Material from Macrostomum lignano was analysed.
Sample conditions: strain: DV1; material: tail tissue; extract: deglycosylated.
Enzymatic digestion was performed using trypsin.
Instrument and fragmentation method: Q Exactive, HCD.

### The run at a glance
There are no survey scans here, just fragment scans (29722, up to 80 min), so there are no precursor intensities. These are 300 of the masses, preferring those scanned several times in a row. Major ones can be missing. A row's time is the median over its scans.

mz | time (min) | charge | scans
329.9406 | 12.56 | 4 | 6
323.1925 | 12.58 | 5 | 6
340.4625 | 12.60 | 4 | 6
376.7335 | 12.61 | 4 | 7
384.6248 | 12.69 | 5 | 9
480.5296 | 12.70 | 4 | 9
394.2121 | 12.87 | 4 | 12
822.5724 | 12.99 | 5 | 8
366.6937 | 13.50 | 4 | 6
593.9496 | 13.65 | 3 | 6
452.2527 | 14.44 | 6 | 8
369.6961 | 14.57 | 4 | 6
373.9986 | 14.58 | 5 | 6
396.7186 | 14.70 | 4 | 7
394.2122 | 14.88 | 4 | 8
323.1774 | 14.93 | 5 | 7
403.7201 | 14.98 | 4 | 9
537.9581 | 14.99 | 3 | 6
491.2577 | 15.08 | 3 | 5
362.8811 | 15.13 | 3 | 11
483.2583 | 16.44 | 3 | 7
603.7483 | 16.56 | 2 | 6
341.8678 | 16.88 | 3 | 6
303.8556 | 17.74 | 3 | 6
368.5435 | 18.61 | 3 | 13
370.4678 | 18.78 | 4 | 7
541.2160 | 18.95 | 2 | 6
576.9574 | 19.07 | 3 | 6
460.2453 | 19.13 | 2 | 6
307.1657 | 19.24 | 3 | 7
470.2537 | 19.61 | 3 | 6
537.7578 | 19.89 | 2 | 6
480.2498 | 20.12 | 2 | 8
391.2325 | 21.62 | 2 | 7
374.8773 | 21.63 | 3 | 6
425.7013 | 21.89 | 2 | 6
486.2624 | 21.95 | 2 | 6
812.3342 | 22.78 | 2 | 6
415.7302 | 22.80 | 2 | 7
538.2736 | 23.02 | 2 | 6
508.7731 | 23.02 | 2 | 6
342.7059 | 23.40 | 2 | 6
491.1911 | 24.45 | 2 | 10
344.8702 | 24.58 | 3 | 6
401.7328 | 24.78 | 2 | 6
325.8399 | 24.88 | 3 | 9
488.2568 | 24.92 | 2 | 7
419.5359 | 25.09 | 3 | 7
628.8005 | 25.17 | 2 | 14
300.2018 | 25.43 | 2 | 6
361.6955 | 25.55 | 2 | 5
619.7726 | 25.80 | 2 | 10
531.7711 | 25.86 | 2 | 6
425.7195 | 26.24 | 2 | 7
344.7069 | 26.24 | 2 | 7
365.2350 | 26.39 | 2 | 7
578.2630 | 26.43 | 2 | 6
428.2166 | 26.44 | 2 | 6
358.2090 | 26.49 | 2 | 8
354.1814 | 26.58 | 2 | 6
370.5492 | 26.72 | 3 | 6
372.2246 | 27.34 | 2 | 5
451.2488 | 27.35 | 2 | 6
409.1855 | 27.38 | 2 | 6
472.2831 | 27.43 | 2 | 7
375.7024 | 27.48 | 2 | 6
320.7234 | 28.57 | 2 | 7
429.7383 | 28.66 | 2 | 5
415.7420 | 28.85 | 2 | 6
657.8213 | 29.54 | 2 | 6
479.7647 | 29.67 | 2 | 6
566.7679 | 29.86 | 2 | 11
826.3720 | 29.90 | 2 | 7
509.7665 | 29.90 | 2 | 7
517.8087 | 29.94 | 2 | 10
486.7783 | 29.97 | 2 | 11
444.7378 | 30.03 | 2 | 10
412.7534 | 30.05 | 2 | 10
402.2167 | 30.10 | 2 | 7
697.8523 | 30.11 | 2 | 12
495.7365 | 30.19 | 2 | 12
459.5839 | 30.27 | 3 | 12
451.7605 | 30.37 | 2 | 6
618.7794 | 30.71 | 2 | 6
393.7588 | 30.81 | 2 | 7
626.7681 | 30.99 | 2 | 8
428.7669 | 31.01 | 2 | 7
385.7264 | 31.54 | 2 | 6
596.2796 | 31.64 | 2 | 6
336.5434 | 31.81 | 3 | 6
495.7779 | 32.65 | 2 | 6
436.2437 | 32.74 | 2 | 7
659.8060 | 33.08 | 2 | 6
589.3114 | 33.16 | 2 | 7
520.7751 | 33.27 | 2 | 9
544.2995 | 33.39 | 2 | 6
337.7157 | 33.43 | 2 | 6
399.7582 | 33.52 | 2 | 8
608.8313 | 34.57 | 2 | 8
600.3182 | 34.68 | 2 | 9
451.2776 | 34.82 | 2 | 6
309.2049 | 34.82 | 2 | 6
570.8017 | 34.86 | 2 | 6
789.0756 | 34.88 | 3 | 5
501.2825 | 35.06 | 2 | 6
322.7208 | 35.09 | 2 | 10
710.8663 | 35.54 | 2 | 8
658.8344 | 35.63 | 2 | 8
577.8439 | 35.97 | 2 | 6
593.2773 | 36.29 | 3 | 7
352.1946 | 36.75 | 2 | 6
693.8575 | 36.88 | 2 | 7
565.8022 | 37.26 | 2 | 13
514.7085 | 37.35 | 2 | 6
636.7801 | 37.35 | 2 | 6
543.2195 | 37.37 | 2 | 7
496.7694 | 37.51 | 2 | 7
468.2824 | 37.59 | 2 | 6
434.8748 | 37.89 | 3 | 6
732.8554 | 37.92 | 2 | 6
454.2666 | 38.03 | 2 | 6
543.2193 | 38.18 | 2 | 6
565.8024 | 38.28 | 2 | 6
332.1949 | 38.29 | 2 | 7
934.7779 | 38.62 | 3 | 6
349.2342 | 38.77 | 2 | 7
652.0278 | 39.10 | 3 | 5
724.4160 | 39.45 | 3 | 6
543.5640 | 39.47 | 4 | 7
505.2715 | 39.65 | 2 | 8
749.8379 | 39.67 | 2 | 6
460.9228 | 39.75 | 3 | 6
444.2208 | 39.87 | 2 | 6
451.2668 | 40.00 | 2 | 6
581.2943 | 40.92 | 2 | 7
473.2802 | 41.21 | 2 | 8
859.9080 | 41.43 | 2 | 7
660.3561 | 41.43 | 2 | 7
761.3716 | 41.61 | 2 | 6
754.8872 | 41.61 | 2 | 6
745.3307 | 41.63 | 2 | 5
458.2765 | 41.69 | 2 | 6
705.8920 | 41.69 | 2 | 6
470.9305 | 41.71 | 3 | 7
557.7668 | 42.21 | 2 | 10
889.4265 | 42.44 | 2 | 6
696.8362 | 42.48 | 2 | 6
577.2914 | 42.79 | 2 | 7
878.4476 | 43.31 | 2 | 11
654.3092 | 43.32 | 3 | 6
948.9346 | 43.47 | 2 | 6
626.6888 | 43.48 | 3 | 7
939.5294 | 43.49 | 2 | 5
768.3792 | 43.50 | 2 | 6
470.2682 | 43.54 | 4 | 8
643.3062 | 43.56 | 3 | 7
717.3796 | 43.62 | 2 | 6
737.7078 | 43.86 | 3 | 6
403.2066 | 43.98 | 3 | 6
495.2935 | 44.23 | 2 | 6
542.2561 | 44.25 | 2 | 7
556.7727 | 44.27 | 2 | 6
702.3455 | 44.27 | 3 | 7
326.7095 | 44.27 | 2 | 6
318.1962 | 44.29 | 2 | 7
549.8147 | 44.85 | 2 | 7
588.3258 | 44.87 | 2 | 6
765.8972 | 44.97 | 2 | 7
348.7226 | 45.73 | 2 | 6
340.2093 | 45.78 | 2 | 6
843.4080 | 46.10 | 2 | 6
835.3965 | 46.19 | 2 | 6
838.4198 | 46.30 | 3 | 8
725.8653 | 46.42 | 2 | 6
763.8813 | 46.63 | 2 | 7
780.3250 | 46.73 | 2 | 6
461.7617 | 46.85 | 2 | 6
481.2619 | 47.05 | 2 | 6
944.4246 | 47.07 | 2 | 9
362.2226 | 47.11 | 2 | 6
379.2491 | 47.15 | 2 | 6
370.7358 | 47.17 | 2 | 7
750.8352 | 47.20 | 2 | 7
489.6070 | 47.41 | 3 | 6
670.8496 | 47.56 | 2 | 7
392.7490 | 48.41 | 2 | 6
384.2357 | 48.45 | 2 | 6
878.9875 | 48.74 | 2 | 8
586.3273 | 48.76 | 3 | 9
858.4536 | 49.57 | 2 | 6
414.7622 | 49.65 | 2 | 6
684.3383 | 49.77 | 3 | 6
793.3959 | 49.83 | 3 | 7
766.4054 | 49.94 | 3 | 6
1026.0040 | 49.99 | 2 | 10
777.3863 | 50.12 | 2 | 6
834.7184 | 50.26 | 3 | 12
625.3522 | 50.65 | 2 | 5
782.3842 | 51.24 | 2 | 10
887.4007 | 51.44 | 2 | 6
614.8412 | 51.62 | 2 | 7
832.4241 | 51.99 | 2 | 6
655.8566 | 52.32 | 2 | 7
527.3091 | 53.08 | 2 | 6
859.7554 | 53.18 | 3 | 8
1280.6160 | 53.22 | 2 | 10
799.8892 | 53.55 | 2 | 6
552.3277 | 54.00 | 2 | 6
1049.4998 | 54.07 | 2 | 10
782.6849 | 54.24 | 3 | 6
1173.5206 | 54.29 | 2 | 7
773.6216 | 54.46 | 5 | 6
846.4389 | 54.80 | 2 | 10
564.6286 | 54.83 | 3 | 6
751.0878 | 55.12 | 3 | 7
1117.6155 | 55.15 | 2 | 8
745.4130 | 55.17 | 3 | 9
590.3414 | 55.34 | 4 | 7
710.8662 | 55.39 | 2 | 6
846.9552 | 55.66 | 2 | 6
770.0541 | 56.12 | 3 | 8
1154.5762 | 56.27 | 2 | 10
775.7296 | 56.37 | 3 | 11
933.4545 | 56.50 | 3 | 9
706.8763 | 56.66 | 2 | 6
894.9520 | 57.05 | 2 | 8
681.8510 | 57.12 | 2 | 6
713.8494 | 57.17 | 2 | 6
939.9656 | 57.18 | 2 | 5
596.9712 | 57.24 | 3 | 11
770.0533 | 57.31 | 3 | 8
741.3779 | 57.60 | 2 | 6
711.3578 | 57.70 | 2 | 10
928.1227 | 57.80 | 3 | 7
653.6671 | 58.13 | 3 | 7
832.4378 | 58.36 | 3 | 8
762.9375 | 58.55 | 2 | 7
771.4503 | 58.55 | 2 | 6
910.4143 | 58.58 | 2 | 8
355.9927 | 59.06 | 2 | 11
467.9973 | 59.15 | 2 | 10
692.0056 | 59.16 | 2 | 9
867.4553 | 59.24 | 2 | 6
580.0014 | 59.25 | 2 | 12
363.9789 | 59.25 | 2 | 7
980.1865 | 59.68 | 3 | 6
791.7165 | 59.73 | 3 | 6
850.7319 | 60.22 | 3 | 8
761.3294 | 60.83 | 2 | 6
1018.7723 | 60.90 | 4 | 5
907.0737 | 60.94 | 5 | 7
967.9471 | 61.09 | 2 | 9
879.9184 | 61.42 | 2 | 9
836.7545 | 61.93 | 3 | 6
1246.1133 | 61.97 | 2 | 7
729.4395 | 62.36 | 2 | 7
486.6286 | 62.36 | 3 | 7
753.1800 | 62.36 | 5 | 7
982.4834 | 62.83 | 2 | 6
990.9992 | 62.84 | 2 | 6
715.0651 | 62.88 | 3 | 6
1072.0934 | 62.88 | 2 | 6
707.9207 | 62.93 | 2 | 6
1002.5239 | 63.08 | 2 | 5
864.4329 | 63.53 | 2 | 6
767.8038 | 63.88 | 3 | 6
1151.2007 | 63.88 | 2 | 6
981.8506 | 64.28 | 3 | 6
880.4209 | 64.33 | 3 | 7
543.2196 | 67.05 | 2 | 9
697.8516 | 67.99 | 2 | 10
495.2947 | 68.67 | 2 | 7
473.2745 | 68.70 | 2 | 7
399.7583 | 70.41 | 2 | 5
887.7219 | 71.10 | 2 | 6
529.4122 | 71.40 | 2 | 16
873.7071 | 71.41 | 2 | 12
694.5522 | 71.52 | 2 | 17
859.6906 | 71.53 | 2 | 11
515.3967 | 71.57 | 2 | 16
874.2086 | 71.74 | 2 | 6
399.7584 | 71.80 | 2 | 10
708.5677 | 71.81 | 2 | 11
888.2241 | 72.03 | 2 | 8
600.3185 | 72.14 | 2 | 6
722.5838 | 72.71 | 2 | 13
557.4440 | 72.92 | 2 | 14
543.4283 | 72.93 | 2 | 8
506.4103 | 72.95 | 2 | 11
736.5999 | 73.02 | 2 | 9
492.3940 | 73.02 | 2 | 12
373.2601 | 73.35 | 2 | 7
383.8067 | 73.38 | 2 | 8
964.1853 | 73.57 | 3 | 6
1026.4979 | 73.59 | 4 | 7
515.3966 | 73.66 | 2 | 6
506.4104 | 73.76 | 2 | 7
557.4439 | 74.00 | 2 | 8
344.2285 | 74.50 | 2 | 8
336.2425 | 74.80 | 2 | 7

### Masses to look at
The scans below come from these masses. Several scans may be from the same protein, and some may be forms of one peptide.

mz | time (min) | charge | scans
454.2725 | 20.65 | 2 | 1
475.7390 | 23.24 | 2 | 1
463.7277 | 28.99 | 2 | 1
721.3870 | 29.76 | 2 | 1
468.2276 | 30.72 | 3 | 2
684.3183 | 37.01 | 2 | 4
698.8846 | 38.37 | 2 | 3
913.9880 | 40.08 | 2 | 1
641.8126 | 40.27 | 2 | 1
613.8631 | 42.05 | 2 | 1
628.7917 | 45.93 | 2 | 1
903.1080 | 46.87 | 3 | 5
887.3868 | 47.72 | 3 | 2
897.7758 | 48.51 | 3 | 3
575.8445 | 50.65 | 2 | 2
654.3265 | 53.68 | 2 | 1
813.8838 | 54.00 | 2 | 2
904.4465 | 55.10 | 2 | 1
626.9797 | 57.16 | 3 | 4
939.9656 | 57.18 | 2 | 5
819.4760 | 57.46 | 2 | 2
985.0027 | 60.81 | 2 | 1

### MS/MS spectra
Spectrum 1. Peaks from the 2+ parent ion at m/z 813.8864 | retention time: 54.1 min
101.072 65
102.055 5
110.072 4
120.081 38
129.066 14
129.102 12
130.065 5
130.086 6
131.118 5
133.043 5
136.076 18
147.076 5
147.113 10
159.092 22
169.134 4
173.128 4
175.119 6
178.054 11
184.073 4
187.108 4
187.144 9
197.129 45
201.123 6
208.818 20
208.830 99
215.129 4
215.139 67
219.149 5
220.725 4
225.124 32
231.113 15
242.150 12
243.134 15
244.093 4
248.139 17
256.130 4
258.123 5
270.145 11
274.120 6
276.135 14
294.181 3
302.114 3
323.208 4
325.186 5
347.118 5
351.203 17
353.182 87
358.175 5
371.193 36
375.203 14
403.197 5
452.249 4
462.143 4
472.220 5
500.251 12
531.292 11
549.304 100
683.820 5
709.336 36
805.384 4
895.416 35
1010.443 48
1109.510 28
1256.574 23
Call: EIQFVDWC[Carbamidomethyl]PTGFK (0.99)
Matched peaks:
549.304 y5
353.182 b3-H2O
215.139 a2
101.072 immonium Q
1010.443 y8
120.081 immonium F
371.193 b3
709.336 y6
895.416 y7
225.124 b2-H2O
1109.510 y9
1256.574 y10
159.092 immonium W
248.139 int QF-CO
351.203 y3
243.134 b2
375.203 int QFV
276.135 int QF
242.150 int IQ
129.102 y1-H2O
500.251 b4-H2O
531.292 y5-H2O
147.113 y1
274.120 int DW-CO
130.086 y1-NH3
133.043 immonium C(cam)
102.055 a1
347.118 int WC[Carbamidomethyl]
683.820 y11-H2O++
403.197 int PTGF
452.249 y4
462.143 int DWC[Carbamidomethyl]
256.130 int PTG
294.181 y2
302.114 int DW

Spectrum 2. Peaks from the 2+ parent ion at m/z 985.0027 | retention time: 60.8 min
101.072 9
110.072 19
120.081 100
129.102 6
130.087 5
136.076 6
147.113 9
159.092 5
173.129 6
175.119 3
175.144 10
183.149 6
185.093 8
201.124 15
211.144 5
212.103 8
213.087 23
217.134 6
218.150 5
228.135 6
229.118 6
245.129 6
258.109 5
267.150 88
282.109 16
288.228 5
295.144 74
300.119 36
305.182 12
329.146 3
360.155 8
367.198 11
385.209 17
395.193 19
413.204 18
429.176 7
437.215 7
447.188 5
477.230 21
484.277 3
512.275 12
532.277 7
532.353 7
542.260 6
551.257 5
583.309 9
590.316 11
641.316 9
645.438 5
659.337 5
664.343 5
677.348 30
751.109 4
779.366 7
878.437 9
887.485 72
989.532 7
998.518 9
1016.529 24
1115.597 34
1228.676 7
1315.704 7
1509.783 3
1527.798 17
Call: FFFPDSIVEPISIGDSAK (0.99)
Matched peaks:
120.081 immonium F
267.150 a2
295.144 b2
887.485 y9
300.119 int PDS
1115.597 y11
677.348 y7
1016.529 y10
213.087 int PD
477.230 y5
413.204 int PDSI
1527.798 y15
282.109 int PDS-H2O
201.124 y2-NH3
305.182 y3
512.275 int PDSIV
590.316 y6
998.518 y10-H2O
583.309 int PISIGD
641.316 int PDSIVE
147.113 y1
360.155 int FPD
185.093 int PD-CO
1228.676 y12
1315.704 y13
217.134 int FP-CO
183.149 int PI-CO
129.102 y1-H2O
229.118 int VE
245.129 int FP
218.150 y2
447.188 int FPDS
130.087 y1-NH3
211.144 int PI
659.337 y7-H2O
1509.783 y15-H2O

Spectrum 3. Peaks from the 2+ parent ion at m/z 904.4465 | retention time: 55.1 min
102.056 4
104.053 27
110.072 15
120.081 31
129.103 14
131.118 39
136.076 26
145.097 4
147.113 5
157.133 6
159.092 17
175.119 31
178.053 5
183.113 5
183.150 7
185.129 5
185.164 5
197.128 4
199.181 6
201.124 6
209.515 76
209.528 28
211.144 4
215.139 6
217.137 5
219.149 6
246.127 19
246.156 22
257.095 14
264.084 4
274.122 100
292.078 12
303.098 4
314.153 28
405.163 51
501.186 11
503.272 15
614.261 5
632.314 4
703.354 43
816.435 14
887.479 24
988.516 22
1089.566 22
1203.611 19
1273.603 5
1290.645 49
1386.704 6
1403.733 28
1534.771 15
Call: LC[Carbamidomethyl]MLSNTTAIAEAWAR (0.99)
Matched peaks:
274.122 b2
405.163 b3
1290.645 y12
703.354 y6
175.119 y1
1403.733 y13
104.053 immonium M
887.479 y8
246.156 y2
1089.566 y10
988.516 y9
246.127 a2
1203.611 y11
159.092 immonium W
1534.771 y14
503.272 y4
816.435 y7
292.078 int C[Carbamidomethyl]M
1386.704 y13-NH3
201.124 int LS
157.133 int AI-CO
183.113 int LS-H2O
1273.603 y12-NH3
185.129 int AI
632.314 y5
264.084 int C[Carbamidomethyl]M-CO
102.056 immonium E

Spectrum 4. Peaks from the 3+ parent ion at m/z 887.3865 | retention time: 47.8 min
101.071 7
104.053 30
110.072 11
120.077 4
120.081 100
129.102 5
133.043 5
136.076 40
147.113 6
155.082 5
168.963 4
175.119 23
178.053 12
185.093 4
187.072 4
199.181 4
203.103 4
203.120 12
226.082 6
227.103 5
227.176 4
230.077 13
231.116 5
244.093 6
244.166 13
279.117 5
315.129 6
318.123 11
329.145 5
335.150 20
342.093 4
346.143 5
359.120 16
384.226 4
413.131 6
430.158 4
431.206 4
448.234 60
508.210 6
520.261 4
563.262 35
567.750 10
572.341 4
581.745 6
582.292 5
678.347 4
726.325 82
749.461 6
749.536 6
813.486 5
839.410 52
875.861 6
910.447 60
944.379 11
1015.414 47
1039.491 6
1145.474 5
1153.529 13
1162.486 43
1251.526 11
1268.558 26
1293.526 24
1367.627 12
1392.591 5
Call: TTLEHSDC[Carbamidomethyl]AFMVDNEAIYDIC[Carbamidomethyl]R (0.85) / TTLEHSDC[Carbamidomethyl]AFMVDNEAIYDLC[Carbamidomethyl]R (0.15)
Mass alone cannot separate the I and L versions.
Matched peaks (best match):
120.081 immonium F
726.325 y5
910.447 y7
448.234 y3
839.410 y6
1015.414 b9
1162.486 b10
136.076 immonium Y
563.262 y4
104.053 immonium M
1268.558 y10
1293.526 b11
175.119 y1
335.150 y2
359.120 int DNE
230.077 int DN
1153.529 y9
1367.627 y11
203.120 int MV-CO
110.072 immonium H
1251.526 y10-NH3
318.123 y2-NH3
944.379 b8
875.861 b15++
315.129 int NEA
508.210 b9++
226.082 int NE-H2O
1039.491 y8
581.745 b10++
244.093 int NE
279.117 int FM
329.145 int VDN
346.143 int MVD
1392.591 b12
133.043 immonium C(cam)
582.292 b5
231.116 int MV
203.103 b2
431.206 y3-NH3
430.158 int DNEA
185.093 b2-H2O

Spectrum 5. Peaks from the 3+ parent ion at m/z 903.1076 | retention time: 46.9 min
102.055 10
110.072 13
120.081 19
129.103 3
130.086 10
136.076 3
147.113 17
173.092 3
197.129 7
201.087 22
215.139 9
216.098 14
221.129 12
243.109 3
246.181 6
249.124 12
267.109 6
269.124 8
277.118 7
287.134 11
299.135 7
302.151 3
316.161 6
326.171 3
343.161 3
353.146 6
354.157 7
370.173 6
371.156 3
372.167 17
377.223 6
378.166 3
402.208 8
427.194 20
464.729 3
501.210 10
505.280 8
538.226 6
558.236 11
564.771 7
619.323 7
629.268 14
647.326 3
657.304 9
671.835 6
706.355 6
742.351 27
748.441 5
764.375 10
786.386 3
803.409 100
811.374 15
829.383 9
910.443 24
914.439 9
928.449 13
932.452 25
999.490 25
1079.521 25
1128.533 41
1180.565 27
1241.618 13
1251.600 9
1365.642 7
Call: AYHEQLSVAEITNATFEPSNQMVK (0.99)
Matched peaks:
803.409 y7
1128.533 b10
742.351 b6
1180.565 y10
932.452 y8
1079.521 y9
999.490 b9
910.443 b8-H2O
201.087 int AE
427.194 int PSNQ
120.081 immonium F
372.167 b3
147.113 y1
811.374 b7-H2O
629.268 b5
216.098 int TN
110.072 immonium H
928.449 b8
1241.618 b11
221.129 int TF-CO
249.124 int TF
558.236 int PSNQM
287.134 int TNA
102.055 immonium E
501.210 b4
130.086 y1-NH3
764.375 b14++
1251.600 y11
829.383 b7
215.139 int IT
914.439 y8-H2O
657.304 int PSNQMV
402.208 y7++
505.280 y4
269.124 int TNA-H2O
564.771 b10++
277.118 int FE
619.323 y5
299.135 int PSN
354.157 b3-H2O
197.129 int IT-H2O
1365.642 y12
671.835 b12++
706.355 y6
377.223 y3
246.181 y2
267.109 int HE
378.166 int TFE
243.109 int NQ
786.386 y7-NH3
129.103 y1-H2O
173.092 int AT
464.729 b8++
136.076 immonium Y

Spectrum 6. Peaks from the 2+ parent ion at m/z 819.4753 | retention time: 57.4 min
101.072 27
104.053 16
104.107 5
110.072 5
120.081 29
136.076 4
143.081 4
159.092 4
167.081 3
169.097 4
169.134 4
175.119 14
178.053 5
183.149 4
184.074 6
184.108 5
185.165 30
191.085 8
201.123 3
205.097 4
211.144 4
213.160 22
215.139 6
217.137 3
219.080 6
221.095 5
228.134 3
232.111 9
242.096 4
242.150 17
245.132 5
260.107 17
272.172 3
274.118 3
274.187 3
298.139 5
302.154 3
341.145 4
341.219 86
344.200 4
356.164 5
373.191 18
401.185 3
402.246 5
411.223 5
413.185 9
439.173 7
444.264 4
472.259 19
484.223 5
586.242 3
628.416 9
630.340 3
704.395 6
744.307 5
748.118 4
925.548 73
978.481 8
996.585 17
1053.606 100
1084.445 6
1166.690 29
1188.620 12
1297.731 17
Call: VIQMIGAPAELLGAVR (0.99)
Matched peaks:
1053.606 y11
341.219 b3
925.548 y9
185.165 a2
1166.690 y12
101.072 immonium Q
213.160 b2
472.259 b4
373.191 int IQM
260.107 int QM
1297.731 y13
996.585 y10
242.150 int IQ
104.053 immonium M
175.119 y1
628.416 y6
232.111 int QM-CO
704.395 y14-H2O++
298.139 int PAE
411.223 int PAEL
402.246 y4
245.132 int MI
444.264 a4
169.097 int AP
274.187 y2
217.137 int MI-CO
228.134 int GAV
302.154 int MIG

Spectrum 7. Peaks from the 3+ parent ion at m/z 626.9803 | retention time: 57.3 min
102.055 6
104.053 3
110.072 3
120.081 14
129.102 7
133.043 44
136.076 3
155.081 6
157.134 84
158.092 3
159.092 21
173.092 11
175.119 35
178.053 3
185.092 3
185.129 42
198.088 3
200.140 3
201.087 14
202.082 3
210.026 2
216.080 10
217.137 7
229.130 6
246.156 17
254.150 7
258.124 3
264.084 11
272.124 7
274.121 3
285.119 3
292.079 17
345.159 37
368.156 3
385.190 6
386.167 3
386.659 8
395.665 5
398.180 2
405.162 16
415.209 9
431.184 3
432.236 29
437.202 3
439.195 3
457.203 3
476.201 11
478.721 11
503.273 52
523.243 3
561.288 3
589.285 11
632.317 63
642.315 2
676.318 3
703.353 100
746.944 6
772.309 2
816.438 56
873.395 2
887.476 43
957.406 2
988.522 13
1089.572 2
Against scan 3, the neutral mass is about 71.04 Da heavier. Recurring here: that scan's y2, y4, y5, y6, y7, y8, y9 and y10. Shifted by that mass: that scan's b2 to 345.159 (b3 here), b3 to 476.201 (b4 here).
Call: ALC[Carbamidomethyl]MLSNTTAIAEAWAR (0.99)
Matched peaks:
703.353 y6
157.134 a2
632.317 y5
816.438 y7
503.273 y4
133.043 immonium C(cam)
887.476 y8
185.129 b2
345.159 b3
175.119 y1
432.236 y3
159.092 immonium W
292.079 int C[Carbamidomethyl]M
246.156 y2
405.162 int LC[Carbamidomethyl]M
201.087 int AE
988.522 y9
476.201 b4
173.092 int TA
264.084 int C[Carbamidomethyl]M-CO
589.285 b5
415.209 y3-NH3
272.124 int AEA
102.055 immonium E
155.081 int TA-H2O
229.130 y2-NH3
258.124 int AW
676.318 b6
561.288 a5
202.082 int SN
104.053 immonium M
274.121 int LC[Carbamidomethyl]
158.092 y1-NH3
1089.572 y10
873.395 b8-H2O

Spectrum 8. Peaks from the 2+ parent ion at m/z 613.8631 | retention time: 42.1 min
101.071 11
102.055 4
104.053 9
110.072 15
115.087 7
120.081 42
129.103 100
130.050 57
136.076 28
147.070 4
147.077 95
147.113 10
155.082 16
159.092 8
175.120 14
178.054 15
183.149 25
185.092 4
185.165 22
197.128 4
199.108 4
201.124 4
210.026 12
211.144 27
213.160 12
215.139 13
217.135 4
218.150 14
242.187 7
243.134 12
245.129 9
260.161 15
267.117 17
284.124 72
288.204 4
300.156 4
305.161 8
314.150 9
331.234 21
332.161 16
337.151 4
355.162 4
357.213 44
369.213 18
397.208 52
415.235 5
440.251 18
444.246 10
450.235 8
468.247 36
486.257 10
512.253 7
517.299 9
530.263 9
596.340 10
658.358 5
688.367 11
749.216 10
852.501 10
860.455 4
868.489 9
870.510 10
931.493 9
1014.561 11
Call: VLKPTPFSPLQ (0.99)
Matched peaks:
147.077 y1
130.050 y1-NH3
357.213 y3
120.081 immonium F
185.165 a2
332.161 int PFS
260.161 y2
213.160 b2
243.134 y2-NH3
1014.561 y9
101.071 immonium Q
688.367 y6
852.501 b8-H2O
870.510 b8
444.246 y4
530.263 int PTPFS
314.150 int PFS-H2O

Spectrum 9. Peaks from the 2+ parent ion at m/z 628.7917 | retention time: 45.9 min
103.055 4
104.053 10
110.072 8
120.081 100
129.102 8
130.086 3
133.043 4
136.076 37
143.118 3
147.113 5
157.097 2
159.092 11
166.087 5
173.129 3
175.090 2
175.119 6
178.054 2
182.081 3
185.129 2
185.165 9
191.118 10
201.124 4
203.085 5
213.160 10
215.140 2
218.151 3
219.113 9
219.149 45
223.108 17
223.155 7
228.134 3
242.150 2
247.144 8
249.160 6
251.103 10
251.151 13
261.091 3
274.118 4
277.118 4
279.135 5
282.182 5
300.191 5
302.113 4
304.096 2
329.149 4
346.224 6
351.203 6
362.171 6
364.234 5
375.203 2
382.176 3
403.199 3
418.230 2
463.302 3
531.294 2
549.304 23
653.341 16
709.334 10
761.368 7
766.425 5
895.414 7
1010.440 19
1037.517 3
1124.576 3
Relative to scan 1, this peptide measures about 370.19 Da lighter. Shared peaks include that scan's y1, y3, y5, y6, y7 and y8.
Call: FVDWC[Carbamidomethyl]PTGFK (0.99)
Matched peaks:
120.081 immonium F
219.149 a2
549.304 y5
1010.440 y8
159.092 immonium W
709.334 y6
129.102 y1-H2O
247.144 b2
895.414 y7
362.171 b3
351.203 y3
147.113 y1
274.118 int DW-CO
302.113 int DW
133.043 immonium C(cam)
403.199 int PTGF
130.086 y1-NH3
531.294 y5-H2O

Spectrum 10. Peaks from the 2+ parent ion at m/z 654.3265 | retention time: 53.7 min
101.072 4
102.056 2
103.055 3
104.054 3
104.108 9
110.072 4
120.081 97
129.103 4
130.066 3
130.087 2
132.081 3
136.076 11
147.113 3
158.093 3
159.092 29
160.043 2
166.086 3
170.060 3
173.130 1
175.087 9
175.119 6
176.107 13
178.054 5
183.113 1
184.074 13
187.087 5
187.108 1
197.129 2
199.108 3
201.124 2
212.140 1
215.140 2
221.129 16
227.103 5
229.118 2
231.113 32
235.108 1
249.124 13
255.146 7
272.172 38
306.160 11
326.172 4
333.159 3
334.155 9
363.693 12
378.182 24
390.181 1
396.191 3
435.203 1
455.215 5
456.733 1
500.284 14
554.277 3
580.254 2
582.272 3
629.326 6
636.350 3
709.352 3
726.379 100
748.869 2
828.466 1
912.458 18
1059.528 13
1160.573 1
Call: FTFWPEVEPR (0.99)
Matched peaks:
726.379 y6
120.081 immonium F
272.172 y2
231.113 b2-H2O
159.092 immonium W
378.182 b3-H2O
912.458 y7
221.129 a2
500.284 y4
1059.528 y8
249.124 b2
363.693 y6++
306.160 y5-H2O++
334.155 int FW
255.146 y2-NH3
175.119 y1
629.326 y5
227.103 int PE
455.215 int PEVE
326.172 int PEV
199.108 int PE-CO
158.093 y1-NH3
554.277 a4
396.191 b3
582.272 b4
709.352 y6-NH3
201.124 int EV-CO
102.056 immonium E
229.118 int EV
1160.573 y9
435.203 int TFW
456.733 y7++

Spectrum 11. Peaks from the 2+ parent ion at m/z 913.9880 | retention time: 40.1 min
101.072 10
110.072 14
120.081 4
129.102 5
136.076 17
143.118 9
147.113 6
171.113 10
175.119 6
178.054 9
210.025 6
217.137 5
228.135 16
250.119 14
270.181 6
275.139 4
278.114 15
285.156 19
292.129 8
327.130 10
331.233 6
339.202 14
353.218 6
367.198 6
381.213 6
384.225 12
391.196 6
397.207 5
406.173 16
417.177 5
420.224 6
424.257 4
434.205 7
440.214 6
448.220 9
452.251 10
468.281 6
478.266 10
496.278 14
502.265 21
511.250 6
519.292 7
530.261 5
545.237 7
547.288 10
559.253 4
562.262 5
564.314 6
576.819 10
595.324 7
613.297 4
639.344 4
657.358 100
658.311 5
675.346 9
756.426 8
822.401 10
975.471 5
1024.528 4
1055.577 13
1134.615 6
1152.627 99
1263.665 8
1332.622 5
Call: VGINYQPPTTVPGGDLAK (0.99)
Matched peaks:
657.358 y7
1152.627 y12
285.156 int GIN
136.076 immonium Y
228.135 int IN
406.173 int NYQ
278.114 int NY
250.119 int NY-CO
496.278 int PPTTV
1055.577 y11
384.225 b4
547.288 b5
327.130 int PGGD
171.113 int GI
101.072 immonium Q
576.819 y12++
448.220 int GINY
675.346 b6
143.118 int GI-CO
292.129 int YQ
1263.665 y13-NH3
756.426 y8
519.292 a5
147.113 y1
331.233 y3
511.250 int PGGDLA
270.181 b3
1134.615 y12-H2O
391.196 int INY
440.214 int PGGDL
367.198 b4-NH3
129.102 a2
397.207 int PPTT
530.261 b5-NH3
639.344 y7-H2O

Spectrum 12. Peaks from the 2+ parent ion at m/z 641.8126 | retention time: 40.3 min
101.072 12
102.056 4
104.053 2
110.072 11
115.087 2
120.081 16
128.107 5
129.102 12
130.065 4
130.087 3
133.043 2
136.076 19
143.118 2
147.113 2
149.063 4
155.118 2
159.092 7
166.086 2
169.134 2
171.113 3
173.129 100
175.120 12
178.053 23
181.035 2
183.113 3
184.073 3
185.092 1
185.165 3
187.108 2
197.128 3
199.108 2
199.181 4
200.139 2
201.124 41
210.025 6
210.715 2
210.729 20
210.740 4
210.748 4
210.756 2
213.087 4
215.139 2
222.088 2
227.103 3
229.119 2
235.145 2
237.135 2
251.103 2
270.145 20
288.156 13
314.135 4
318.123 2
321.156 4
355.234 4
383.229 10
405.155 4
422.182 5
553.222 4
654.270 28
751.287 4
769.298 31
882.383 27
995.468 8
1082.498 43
Call: TVSLIDTMSC[Carbamidomethyl]R (0.99)
Matched peaks:
173.129 a2
1082.498 y9
201.124 b2
769.298 y6
654.270 y5
882.383 y7
270.145 b3-H2O
288.156 b3
175.120 y1
383.229 b4-H2O
995.468 y8
422.182 y3
553.222 y4
405.155 y3-NH3
751.287 y6-H2O
183.113 b2-H2O
133.043 immonium C(cam)
104.053 immonium M
229.119 int ID
318.123 y2-NH3
187.108 int VS

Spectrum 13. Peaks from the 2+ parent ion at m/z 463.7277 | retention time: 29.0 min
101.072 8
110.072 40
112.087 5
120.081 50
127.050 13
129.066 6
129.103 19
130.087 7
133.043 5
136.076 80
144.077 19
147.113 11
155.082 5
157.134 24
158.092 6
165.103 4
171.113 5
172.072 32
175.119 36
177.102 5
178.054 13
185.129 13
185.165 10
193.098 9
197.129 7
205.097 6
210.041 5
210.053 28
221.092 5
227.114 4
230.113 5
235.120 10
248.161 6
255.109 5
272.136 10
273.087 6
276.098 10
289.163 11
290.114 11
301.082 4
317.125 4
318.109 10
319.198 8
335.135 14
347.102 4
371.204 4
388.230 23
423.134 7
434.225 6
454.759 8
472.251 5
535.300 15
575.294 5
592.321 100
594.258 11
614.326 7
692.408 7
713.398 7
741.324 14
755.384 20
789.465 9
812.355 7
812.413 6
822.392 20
Call: NGYGFVNR (0.99)
Matched peaks:
592.321 y5
136.076 immonium Y
120.081 immonium F
175.119 y1
172.072 b2
388.230 y3
755.384 y6
144.077 a2
535.300 y4
335.135 b3
289.163 y2
272.136 y2-NH3
318.109 b3-NH3
193.098 int GY-CO
158.092 y1-NH3
205.097 int GF
812.413 y7
112.087 immonium R-NH3
221.092 int GY
177.102 int GF-CO
575.294 y5-NH3
371.204 y3-NH3
317.125 b3-H2O

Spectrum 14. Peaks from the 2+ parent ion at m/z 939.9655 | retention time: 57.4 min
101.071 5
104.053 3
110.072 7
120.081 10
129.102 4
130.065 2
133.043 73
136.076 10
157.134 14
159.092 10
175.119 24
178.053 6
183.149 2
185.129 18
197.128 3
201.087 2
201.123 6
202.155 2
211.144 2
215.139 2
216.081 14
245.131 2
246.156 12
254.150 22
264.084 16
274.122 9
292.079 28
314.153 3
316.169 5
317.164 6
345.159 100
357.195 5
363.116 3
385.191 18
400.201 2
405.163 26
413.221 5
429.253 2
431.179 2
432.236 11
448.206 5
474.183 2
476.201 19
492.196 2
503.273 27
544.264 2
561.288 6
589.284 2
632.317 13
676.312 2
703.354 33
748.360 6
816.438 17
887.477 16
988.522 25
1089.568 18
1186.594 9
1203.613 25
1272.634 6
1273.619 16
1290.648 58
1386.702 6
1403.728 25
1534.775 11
The same neutral mass as scan 7, in a different charge state and at about the same time. Recurring here: scan 7's y3, y4, y5, y6, y7, y8, y9 and y10.
Call: ALC[Carbamidomethyl]MLSNTTAIAEAWAR (0.99)
Matched peaks:
345.159 b3
133.043 immonium C(cam)
1290.648 y12
703.354 y6
292.079 int C[Carbamidomethyl]M
503.273 y4
405.163 int LC[Carbamidomethyl]M
1403.728 y13
988.522 y9
1203.613 y11
175.119 y1
476.201 b4
185.129 b2
1089.568 y10
816.438 y7
264.084 int C[Carbamidomethyl]M-CO
887.477 y8
1273.619 y12-NH3
157.134 a2
632.317 y5
246.156 y2
432.236 y3
1534.775 y14
159.092 immonium W
274.122 int LC[Carbamidomethyl]
1186.594 y11-NH3
1272.634 y12-H2O
561.288 a5
1386.702 y13-NH3
317.164 a3
201.123 int LS
448.206 a4
104.053 immonium M
589.284 b5
492.196 int C[Carbamidomethyl]MLS
245.131 int ML
676.312 b6
201.087 int AE

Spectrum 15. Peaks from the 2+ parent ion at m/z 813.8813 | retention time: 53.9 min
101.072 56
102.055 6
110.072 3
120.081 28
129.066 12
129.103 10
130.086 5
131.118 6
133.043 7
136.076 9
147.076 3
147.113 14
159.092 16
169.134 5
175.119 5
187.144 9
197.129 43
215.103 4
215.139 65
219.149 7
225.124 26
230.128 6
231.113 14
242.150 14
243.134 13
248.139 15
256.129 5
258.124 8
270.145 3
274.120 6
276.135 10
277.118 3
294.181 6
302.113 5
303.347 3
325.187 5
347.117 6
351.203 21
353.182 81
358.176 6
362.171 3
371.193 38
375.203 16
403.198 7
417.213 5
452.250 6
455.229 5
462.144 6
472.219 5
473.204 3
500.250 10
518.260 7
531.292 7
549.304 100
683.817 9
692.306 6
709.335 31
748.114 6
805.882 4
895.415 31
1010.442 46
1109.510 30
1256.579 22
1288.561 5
The same precursor as scan 1 and at about the same time. The peaks in common include scan 1's y3, y4, y5, y6, y7, y8, y9 and y10.
Call: EIQFVDWC[Carbamidomethyl]PTGFK (0.90)
Matched peaks:
549.304 y5
353.182 b3-H2O
215.139 a2
101.072 immonium Q
1010.442 y8
371.193 b3
709.335 y6
895.415 y7
1109.510 y9
120.081 immonium F
225.124 b2-H2O
1256.579 y10
351.203 y3
375.203 int QFV
159.092 immonium W
248.139 int QF-CO
242.150 int IQ
147.113 y1
243.134 b2
276.135 int QF
129.103 y1-H2O
500.250 b4-H2O
683.817 y11-H2O++
133.043 immonium C(cam)
403.198 int PTGF
518.260 b4
531.292 y5-H2O
102.055 a1
452.250 y4
274.120 int DW-CO
692.306 y6-NH3
294.181 y2
462.144 int DWC[Carbamidomethyl]
347.117 int WC[Carbamidomethyl]
302.113 int DW
130.086 y1-NH3
256.129 int PTG
215.103 int VD
362.171 int FVD

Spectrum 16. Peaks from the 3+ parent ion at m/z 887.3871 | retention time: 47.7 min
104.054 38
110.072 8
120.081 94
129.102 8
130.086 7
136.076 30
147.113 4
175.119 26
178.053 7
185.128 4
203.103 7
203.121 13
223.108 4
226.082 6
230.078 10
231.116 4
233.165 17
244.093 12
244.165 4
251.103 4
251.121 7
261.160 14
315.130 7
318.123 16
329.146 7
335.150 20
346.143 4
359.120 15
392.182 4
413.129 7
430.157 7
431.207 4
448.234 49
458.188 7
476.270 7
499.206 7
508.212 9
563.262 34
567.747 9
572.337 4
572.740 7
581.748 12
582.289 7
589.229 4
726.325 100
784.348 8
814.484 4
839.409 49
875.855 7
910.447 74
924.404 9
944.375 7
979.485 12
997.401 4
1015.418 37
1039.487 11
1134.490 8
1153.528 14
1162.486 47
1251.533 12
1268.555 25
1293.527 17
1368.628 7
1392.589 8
The same precursor as scan 4 and at about the same time. Shared peaks include that scan's y3, y4, y5, y6, y7, y8, y9 and y10.
Call: TTLEHSDC[Carbamidomethyl]AFMVDNEAIYDIC[Carbamidomethyl]R (0.85) / TTLEHSDC[Carbamidomethyl]AFMVDNEAIYDLC[Carbamidomethyl]R (0.15)
Mass alone cannot separate the I and L versions.
Matched peaks (best match):
726.325 y5
120.081 immonium F
910.447 y7
839.409 y6
448.234 y3
1162.486 b10
104.054 immonium M
1015.418 b9
563.262 y4
136.076 immonium Y
175.119 y1
1268.555 y10
335.150 y2
1293.527 b11
318.123 y2-NH3
359.120 int DNE
1153.528 y9
203.121 int MV-CO
1251.533 y10-NH3
581.748 b10++
244.093 int NE
1039.487 y8
230.078 int DN
508.212 b9++
1134.490 a10
1392.589 b12
784.348 b7
110.072 immonium H
458.188 int VDNE
875.855 b15++
315.130 int NEA
329.146 int VDN
499.206 b9-H2O++
944.375 b8
203.103 b2
430.157 int DNEA
572.740 b10-H2O++
582.289 b5
226.082 int NE-H2O
431.207 y3-NH3
346.143 int MVD
231.116 int MV
997.401 b9-H2O
185.128 int AI
392.182 int IYD

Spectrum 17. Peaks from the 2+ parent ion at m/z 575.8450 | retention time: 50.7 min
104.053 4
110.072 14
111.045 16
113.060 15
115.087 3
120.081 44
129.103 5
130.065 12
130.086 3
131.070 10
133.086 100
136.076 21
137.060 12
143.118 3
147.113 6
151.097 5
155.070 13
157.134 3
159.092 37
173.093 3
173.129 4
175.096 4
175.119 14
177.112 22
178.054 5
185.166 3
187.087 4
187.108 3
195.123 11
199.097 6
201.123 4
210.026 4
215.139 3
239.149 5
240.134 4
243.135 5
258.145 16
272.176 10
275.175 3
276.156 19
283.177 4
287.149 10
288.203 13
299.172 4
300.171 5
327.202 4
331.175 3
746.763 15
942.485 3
Call: none found

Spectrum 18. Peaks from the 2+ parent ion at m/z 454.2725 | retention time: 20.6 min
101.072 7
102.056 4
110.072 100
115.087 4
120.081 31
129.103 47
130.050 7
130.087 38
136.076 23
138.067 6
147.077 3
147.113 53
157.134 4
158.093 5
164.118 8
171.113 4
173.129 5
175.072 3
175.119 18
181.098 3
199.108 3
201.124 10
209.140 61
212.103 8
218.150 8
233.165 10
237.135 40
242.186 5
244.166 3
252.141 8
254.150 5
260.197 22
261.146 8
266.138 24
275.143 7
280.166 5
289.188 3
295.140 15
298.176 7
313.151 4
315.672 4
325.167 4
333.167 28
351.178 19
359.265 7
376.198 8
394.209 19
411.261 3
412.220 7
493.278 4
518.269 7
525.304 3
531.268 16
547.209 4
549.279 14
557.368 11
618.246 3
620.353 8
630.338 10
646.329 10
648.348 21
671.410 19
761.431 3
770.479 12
Call: HVNPTVLK (0.99)
Matched peaks:
110.072 immonium H
209.140 a2
147.113 y1
129.103 y1-H2O
237.135 b2
130.087 y1-NH3
333.167 b3-H2O
266.138 b5-H2O++
260.197 y2
648.348 b6
671.410 y6
351.178 b3
531.268 b5-H2O
295.140 int NPT-H2O
549.279 b5
770.479 y7
557.368 y5
630.338 b6-H2O
201.124 int TV
212.103 int NP
620.353 a6
275.143 b5++
359.265 y3
412.220 int VNPT
298.176 int PTV
173.129 int TV-CO
280.166 int PTV-H2O
242.186 y2-H2O
315.672 b6-H2O++
171.113 int PT-CO
313.151 int NPT
761.431 b7
199.108 int PT
411.261 int PTVL
181.098 int PT-H2O

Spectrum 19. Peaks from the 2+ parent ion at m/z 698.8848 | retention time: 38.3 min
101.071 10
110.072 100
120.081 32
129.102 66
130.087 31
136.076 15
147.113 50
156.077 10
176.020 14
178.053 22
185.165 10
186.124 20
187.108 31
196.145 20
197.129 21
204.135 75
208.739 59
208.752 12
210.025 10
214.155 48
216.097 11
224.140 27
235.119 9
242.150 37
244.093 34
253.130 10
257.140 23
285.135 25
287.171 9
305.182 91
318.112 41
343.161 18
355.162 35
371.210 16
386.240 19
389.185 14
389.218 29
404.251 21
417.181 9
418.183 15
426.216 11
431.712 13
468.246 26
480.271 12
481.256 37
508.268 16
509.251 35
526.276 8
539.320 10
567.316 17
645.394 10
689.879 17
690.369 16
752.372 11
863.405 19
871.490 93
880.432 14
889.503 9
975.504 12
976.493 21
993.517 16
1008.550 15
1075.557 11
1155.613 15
Call: QLFHPEQLVTGK (0.99)
Matched peaks:
110.072 immonium H
871.490 y8
305.182 y3
204.135 y2
129.102 y1-H2O
147.113 y1
214.155 a2
242.150 b2
355.162 int PEQ
509.251 b4-NH3
120.081 immonium F
130.087 y1-NH3
187.108 y2-NH3
389.218 b3
224.140 b2-H2O
468.246 int PEQL
285.135 int FH
257.140 int FH-CO
404.251 y4
976.493 b8-NH3
186.124 y2-H2O
863.405 b7-NH3
386.240 y4-H2O
689.879 parent-H2O++
567.316 int PEQLV
690.369 parent-NH3++
993.517 b8
508.268 b4-H2O
371.210 b3-H2O
1008.550 y9
1155.613 y10
880.432 b7
431.712 b7-H2O++
975.504 b8-H2O
752.372 b6
1075.557 b9-NH3
645.394 y6
101.071 a1
235.119 int HP
287.171 y3-H2O
526.276 b4

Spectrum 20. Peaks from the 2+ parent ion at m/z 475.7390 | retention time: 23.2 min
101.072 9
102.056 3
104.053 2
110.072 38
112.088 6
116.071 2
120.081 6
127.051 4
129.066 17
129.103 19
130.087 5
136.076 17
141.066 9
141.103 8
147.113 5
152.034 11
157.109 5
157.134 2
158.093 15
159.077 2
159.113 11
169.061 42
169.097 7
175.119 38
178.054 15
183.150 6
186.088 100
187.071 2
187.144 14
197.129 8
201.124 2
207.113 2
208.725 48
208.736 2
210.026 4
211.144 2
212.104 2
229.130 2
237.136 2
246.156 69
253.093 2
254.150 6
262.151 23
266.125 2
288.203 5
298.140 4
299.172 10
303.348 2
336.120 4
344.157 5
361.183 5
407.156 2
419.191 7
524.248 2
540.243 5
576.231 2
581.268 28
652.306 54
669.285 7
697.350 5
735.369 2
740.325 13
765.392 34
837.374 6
Call: GQIAGYDAR (0.99)
Matched peaks:
186.088 b2
246.156 y2
652.306 y6
169.061 b2-NH3
175.119 y1
765.392 y7
581.268 y5
129.066 int AG
136.076 immonium Y
158.093 a2
299.172 b3
101.072 immonium Q
112.088 immonium R-NH3
344.157 y3-NH3
157.109 y1-H2O
361.183 y3
336.120 int GYD
187.071 int DA
159.077 int DA-CO
407.156 int AGYD
229.130 y2-NH3
524.248 y4

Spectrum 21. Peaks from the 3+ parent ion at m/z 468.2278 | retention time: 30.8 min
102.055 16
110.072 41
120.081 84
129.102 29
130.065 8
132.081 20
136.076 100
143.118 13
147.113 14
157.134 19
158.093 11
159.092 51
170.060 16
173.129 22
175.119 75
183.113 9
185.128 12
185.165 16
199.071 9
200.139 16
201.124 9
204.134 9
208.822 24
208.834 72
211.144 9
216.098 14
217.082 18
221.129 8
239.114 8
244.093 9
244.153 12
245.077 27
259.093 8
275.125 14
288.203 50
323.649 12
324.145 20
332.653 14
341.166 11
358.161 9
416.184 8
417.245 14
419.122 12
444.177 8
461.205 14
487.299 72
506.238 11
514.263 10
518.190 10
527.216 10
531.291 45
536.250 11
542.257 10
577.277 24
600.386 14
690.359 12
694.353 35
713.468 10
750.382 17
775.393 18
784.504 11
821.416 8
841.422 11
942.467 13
Call: unknown
Some peaks fit a peptide that may have been co-isolated: VC[Carbamidomethyl]EEVAIIPSKR/3 at m/z 467.59, with y1 175.119, y4 487.299, b4 518.190, y5 600.386, y6 713.468, y7 784.504

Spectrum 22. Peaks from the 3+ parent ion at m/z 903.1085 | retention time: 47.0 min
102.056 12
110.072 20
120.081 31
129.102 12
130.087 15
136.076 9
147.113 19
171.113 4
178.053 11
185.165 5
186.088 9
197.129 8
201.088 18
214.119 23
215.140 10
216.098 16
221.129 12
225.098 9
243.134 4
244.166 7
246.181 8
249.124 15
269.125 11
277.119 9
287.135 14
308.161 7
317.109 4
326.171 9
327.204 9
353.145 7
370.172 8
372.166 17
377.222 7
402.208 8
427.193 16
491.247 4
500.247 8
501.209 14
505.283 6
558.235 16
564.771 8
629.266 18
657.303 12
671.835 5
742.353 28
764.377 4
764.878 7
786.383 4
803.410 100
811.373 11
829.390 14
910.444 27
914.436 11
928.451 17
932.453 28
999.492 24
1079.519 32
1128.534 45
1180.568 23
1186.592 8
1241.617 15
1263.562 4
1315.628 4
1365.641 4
The same precursor as scan 5 and at about the same time. Shared peaks include that scan's y3, y4, y7, y7++, y8, y9, y10 and y12.
Call: AYHEQLSVAEITNATFEPSNQMVK (0.99)
Matched peaks:
803.410 y7
1128.534 b10
1079.519 y9
120.081 immonium F
742.353 b6
932.453 y8
910.444 b8-H2O
999.492 b9
1180.568 y10
110.072 immonium H
147.113 y1
201.088 int AE
629.266 b5
372.166 b3
928.451 b8
558.235 int YHEQ
216.098 int TN
427.193 int PSNQ
1241.617 b11
130.087 y1-NH3
249.124 int TF
287.135 int TNA
829.390 b7
501.209 b4
221.129 int TF-CO
657.303 int PSNQMV
102.056 immonium E
129.102 y1-H2O
914.436 y8-H2O
811.373 b7-H2O
269.125 int TNA-H2O
215.140 int IT
186.088 int NA
136.076 immonium Y
277.119 int FE
246.181 y2
402.208 y7++
197.129 int IT-H2O
564.771 b10++
500.247 b9++
377.222 y3
505.283 y4
671.835 b12++
171.113 int VA
786.383 y7-NH3
243.134 int EI
491.247 b9-H2O++
1365.641 y12
764.377 b14++

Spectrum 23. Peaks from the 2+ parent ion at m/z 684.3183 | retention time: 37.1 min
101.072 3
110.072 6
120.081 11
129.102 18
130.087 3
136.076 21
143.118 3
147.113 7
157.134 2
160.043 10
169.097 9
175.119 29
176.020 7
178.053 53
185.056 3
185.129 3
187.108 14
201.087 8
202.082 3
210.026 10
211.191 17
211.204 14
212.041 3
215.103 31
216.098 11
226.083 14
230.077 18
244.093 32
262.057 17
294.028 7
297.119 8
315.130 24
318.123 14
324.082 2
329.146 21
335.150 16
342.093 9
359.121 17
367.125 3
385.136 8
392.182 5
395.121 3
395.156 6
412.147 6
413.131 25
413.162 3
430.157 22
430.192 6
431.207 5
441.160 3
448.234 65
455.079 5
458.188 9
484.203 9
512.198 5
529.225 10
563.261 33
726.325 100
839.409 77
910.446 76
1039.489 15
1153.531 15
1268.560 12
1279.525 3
Against scan 4, the neutral mass is about 1292.52 Da lighter. Shared peaks include scan 4's y3, y4, y5, y6, y7, y8, y9 and y10.
Call: VDNEAIYDIC[Carbamidomethyl]R (0.70) / VDNEAIYDLC[Carbamidomethyl]R (0.30)
Mass alone cannot separate the I and L versions.
Matched peaks (best match):
726.325 y5
839.409 y6
910.446 y7
448.234 y3
563.261 y4
244.093 int NE
215.103 b2
175.119 y1
315.130 int NEA
430.157 int DNEA
136.076 immonium Y
329.146 b3
230.077 int DN
359.121 int DNE
335.150 y2
1039.489 y8
1153.531 y9
187.108 a2
226.083 int NE-H2O
318.123 y2-NH3
1268.560 y10
216.098 int NE-CO
529.225 b5
458.188 b4
297.119 int NEA-H2O
201.087 int EA
430.192 a4
512.198 b5-NH3
392.182 int IYD
431.207 y3-NH3
185.129 int AI
441.160 b4-NH3
202.082 int DN-CO
157.134 int AI-CO

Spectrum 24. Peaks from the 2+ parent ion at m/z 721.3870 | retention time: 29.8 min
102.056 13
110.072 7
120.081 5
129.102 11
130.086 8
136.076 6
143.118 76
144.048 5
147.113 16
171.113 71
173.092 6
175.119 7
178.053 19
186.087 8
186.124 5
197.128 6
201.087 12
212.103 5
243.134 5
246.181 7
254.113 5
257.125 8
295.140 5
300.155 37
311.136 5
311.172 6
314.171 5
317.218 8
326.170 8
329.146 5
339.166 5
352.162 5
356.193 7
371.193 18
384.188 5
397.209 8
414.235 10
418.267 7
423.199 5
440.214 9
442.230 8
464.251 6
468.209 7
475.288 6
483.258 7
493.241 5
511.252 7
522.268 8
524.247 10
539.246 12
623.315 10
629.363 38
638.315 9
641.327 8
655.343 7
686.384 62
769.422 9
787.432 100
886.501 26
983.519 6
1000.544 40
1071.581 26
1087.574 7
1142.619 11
Call: GLEAANVTGPGGTAVK (0.99)
Matched peaks:
787.432 y9
143.118 a2
171.113 b2
686.384 y8
1000.544 y11
629.363 y7
300.155 b3
886.501 y10
1071.581 y12
371.193 b4
147.113 y1
102.056 immonium E
539.246 b6-NH3
201.087 int EA
129.102 y1-H2O
1142.619 y13
414.235 a5
638.315 b7-NH3
769.422 y9-H2O
257.125 int AAN
317.218 y3
186.087 int AN
130.086 y1-NH3
442.230 b5
483.258 int PGGTAV
356.193 int AANV
246.181 y2
418.267 y4
655.343 b7
173.092 int TA
475.288 y5
983.519 y11-NH3
212.103 int GPG
384.188 int PGGTA
243.134 int LE
314.171 int LEA

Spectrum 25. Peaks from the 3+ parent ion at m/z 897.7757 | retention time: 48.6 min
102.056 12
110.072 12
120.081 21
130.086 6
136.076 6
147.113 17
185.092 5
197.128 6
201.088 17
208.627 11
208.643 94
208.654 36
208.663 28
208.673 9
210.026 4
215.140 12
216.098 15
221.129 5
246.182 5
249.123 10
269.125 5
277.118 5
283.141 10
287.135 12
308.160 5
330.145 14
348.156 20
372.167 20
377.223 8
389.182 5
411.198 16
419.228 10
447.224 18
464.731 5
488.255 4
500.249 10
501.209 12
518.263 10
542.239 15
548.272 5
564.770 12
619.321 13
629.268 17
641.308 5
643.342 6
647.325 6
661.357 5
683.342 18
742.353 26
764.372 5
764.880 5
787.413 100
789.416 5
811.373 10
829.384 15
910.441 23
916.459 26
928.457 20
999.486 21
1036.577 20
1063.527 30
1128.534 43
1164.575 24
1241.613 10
Call: AYHEQLSVAEITNATFEPANQMVK (0.99)
Matched peaks:
787.413 y7
1128.534 b10
1063.527 y9
916.459 y8
742.353 b6
1164.575 y10
910.441 b8-H2O
999.486 b9
120.081 immonium F
372.167 b3
928.457 b8
147.113 y1
629.268 b5
201.088 int AE
411.198 int PANQ
829.384 b7
542.239 int PANQM
216.098 int TN
619.321 y5
215.140 int IT
287.135 int TNA
110.072 immonium H
564.770 b10++
501.209 b4
102.056 immonium E
811.373 b7-H2O
283.141 int PAN
500.249 b9++
1241.613 b11
249.123 int TF
377.223 y3
136.076 immonium Y
130.086 y1-NH3
197.128 int IT-H2O
221.129 int TF-CO
246.182 y2
764.880 b14++ M+1
269.125 int TNA-H2O
641.308 int PANQMV
464.731 b8++
764.372 b14++
277.118 int FE
488.255 y4-NH3

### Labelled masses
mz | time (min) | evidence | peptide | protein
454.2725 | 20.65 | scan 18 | HVNPTVLK | Nucleoside diphosphate kinase homolog 5 (A0A1I8FZ90)
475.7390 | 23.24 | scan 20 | GQIAGYDAR | Uncharacterized protein (A0A267F072)
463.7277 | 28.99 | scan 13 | NGYGFVNR | CSD domain-containing protein (A0A267GMB9)
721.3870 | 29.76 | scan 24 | GLEAANVTGPGGTAVK | CSD domain-containing protein (A0A267GMB9)
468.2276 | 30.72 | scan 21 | unlabelled | -
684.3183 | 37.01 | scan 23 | VDNEAIYDIC[Carbamidomethyl]R (I or L uncertain) | Tubulin alpha chain (A0A267EEU7)
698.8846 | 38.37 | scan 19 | QLFHPEQLVTGK | Tubulin alpha chain (A0A267EEU7)
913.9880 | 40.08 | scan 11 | VGINYQPPTTVPGGDLAK | a variant or close relative of Tubulin alpha chain (A0A267EEU7)
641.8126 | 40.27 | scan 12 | TVSLIDTMSC[Carbamidomethyl]R | NIPSNAP domain-containing protein (A0A1I8IJR7)
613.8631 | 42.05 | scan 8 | VLKPTPFSPLQ | NIPSNAP domain-containing protein (A0A1I8IJR7)
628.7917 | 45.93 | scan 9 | FVDWC[Carbamidomethyl]PTGFK | Tubulin alpha chain (A0A267EEU7)
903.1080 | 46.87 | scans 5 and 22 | AYHEQLSVAEITNATFEPSNQMVK | Tubulin alpha chain (A0A267EEU7)
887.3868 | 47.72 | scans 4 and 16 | TTLEHSDC[Carbamidomethyl]AFMVDNEAIYDIC[Carbamidomethyl]R | Tubulin alpha chain (A0A267EEU7)
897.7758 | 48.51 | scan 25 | AYHEQLSVAEITNATFEPANQMVK | a variant or close relative of Tubulin alpha chain (A0A267EEU7)
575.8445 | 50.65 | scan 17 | unlabelled | -
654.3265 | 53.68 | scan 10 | FTFWPEVEPR | NIPSNAP domain-containing protein (A0A1I8IJR7)
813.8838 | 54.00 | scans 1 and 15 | EIQFVDWC[Carbamidomethyl]PTGFK | a variant or close relative of Tubulin alpha chain (A0A267EEU7)
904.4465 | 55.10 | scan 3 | LC[Carbamidomethyl]MLSNTTAIAEAWAR | a variant or close relative of Tubulin alpha chain (A0A267EEU7)
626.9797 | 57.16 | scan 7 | ALC[Carbamidomethyl]MLSNTTAIAEAWAR | a variant or close relative of Tubulin alpha chain (A0A267EEU7)
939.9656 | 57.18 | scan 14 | ALC[Carbamidomethyl]MLSNTTAIAEAWAR | a variant or close relative of Tubulin alpha chain (A0A267EEU7)
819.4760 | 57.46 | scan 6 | VIQMIGAPAELLGAVR | Uncharacterized protein (A0A267F072)
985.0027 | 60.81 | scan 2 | FFFPDSIVEPISIGDSAK | Nucleoside diphosphate kinase homolog 5 (A0A1I8FZ90)

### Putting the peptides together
- Scans 1, 3, 4, 5, 7, 9, 11, 14, 15, 16, 19, 22, 23 and 25: 10 peptides of Tubulin alpha chain (BOX15_Mlig020414g1, A0A267EEU7) or of its close relatives.
- Scans 2 and 18: 2 peptides of Nucleoside diphosphate kinase homolog 5 (A0A1I8FZ90). These scans cover residues 144-161 and 167-174 of its 256 residues.
- Scans 6 and 20: 2 peptides of Uncharacterized protein (BOX15_Mlig028343g3, A0A267F072). These scans cover residues 176-191 and 204-212 of its 389 residues.
- Scans 8, 10 and 12: 3 peptides of NIPSNAP domain-containing protein (A0A1I8IJR7). These scans cover residues 384-393 and 477-498 of its 498 residues.
- Scans 13 and 24: 2 peptides of CSD domain-containing protein (BOX15_Mlig026975g2, A0A267GMB9). These scans cover residues 36-43 and 85-100 of its 225 residues.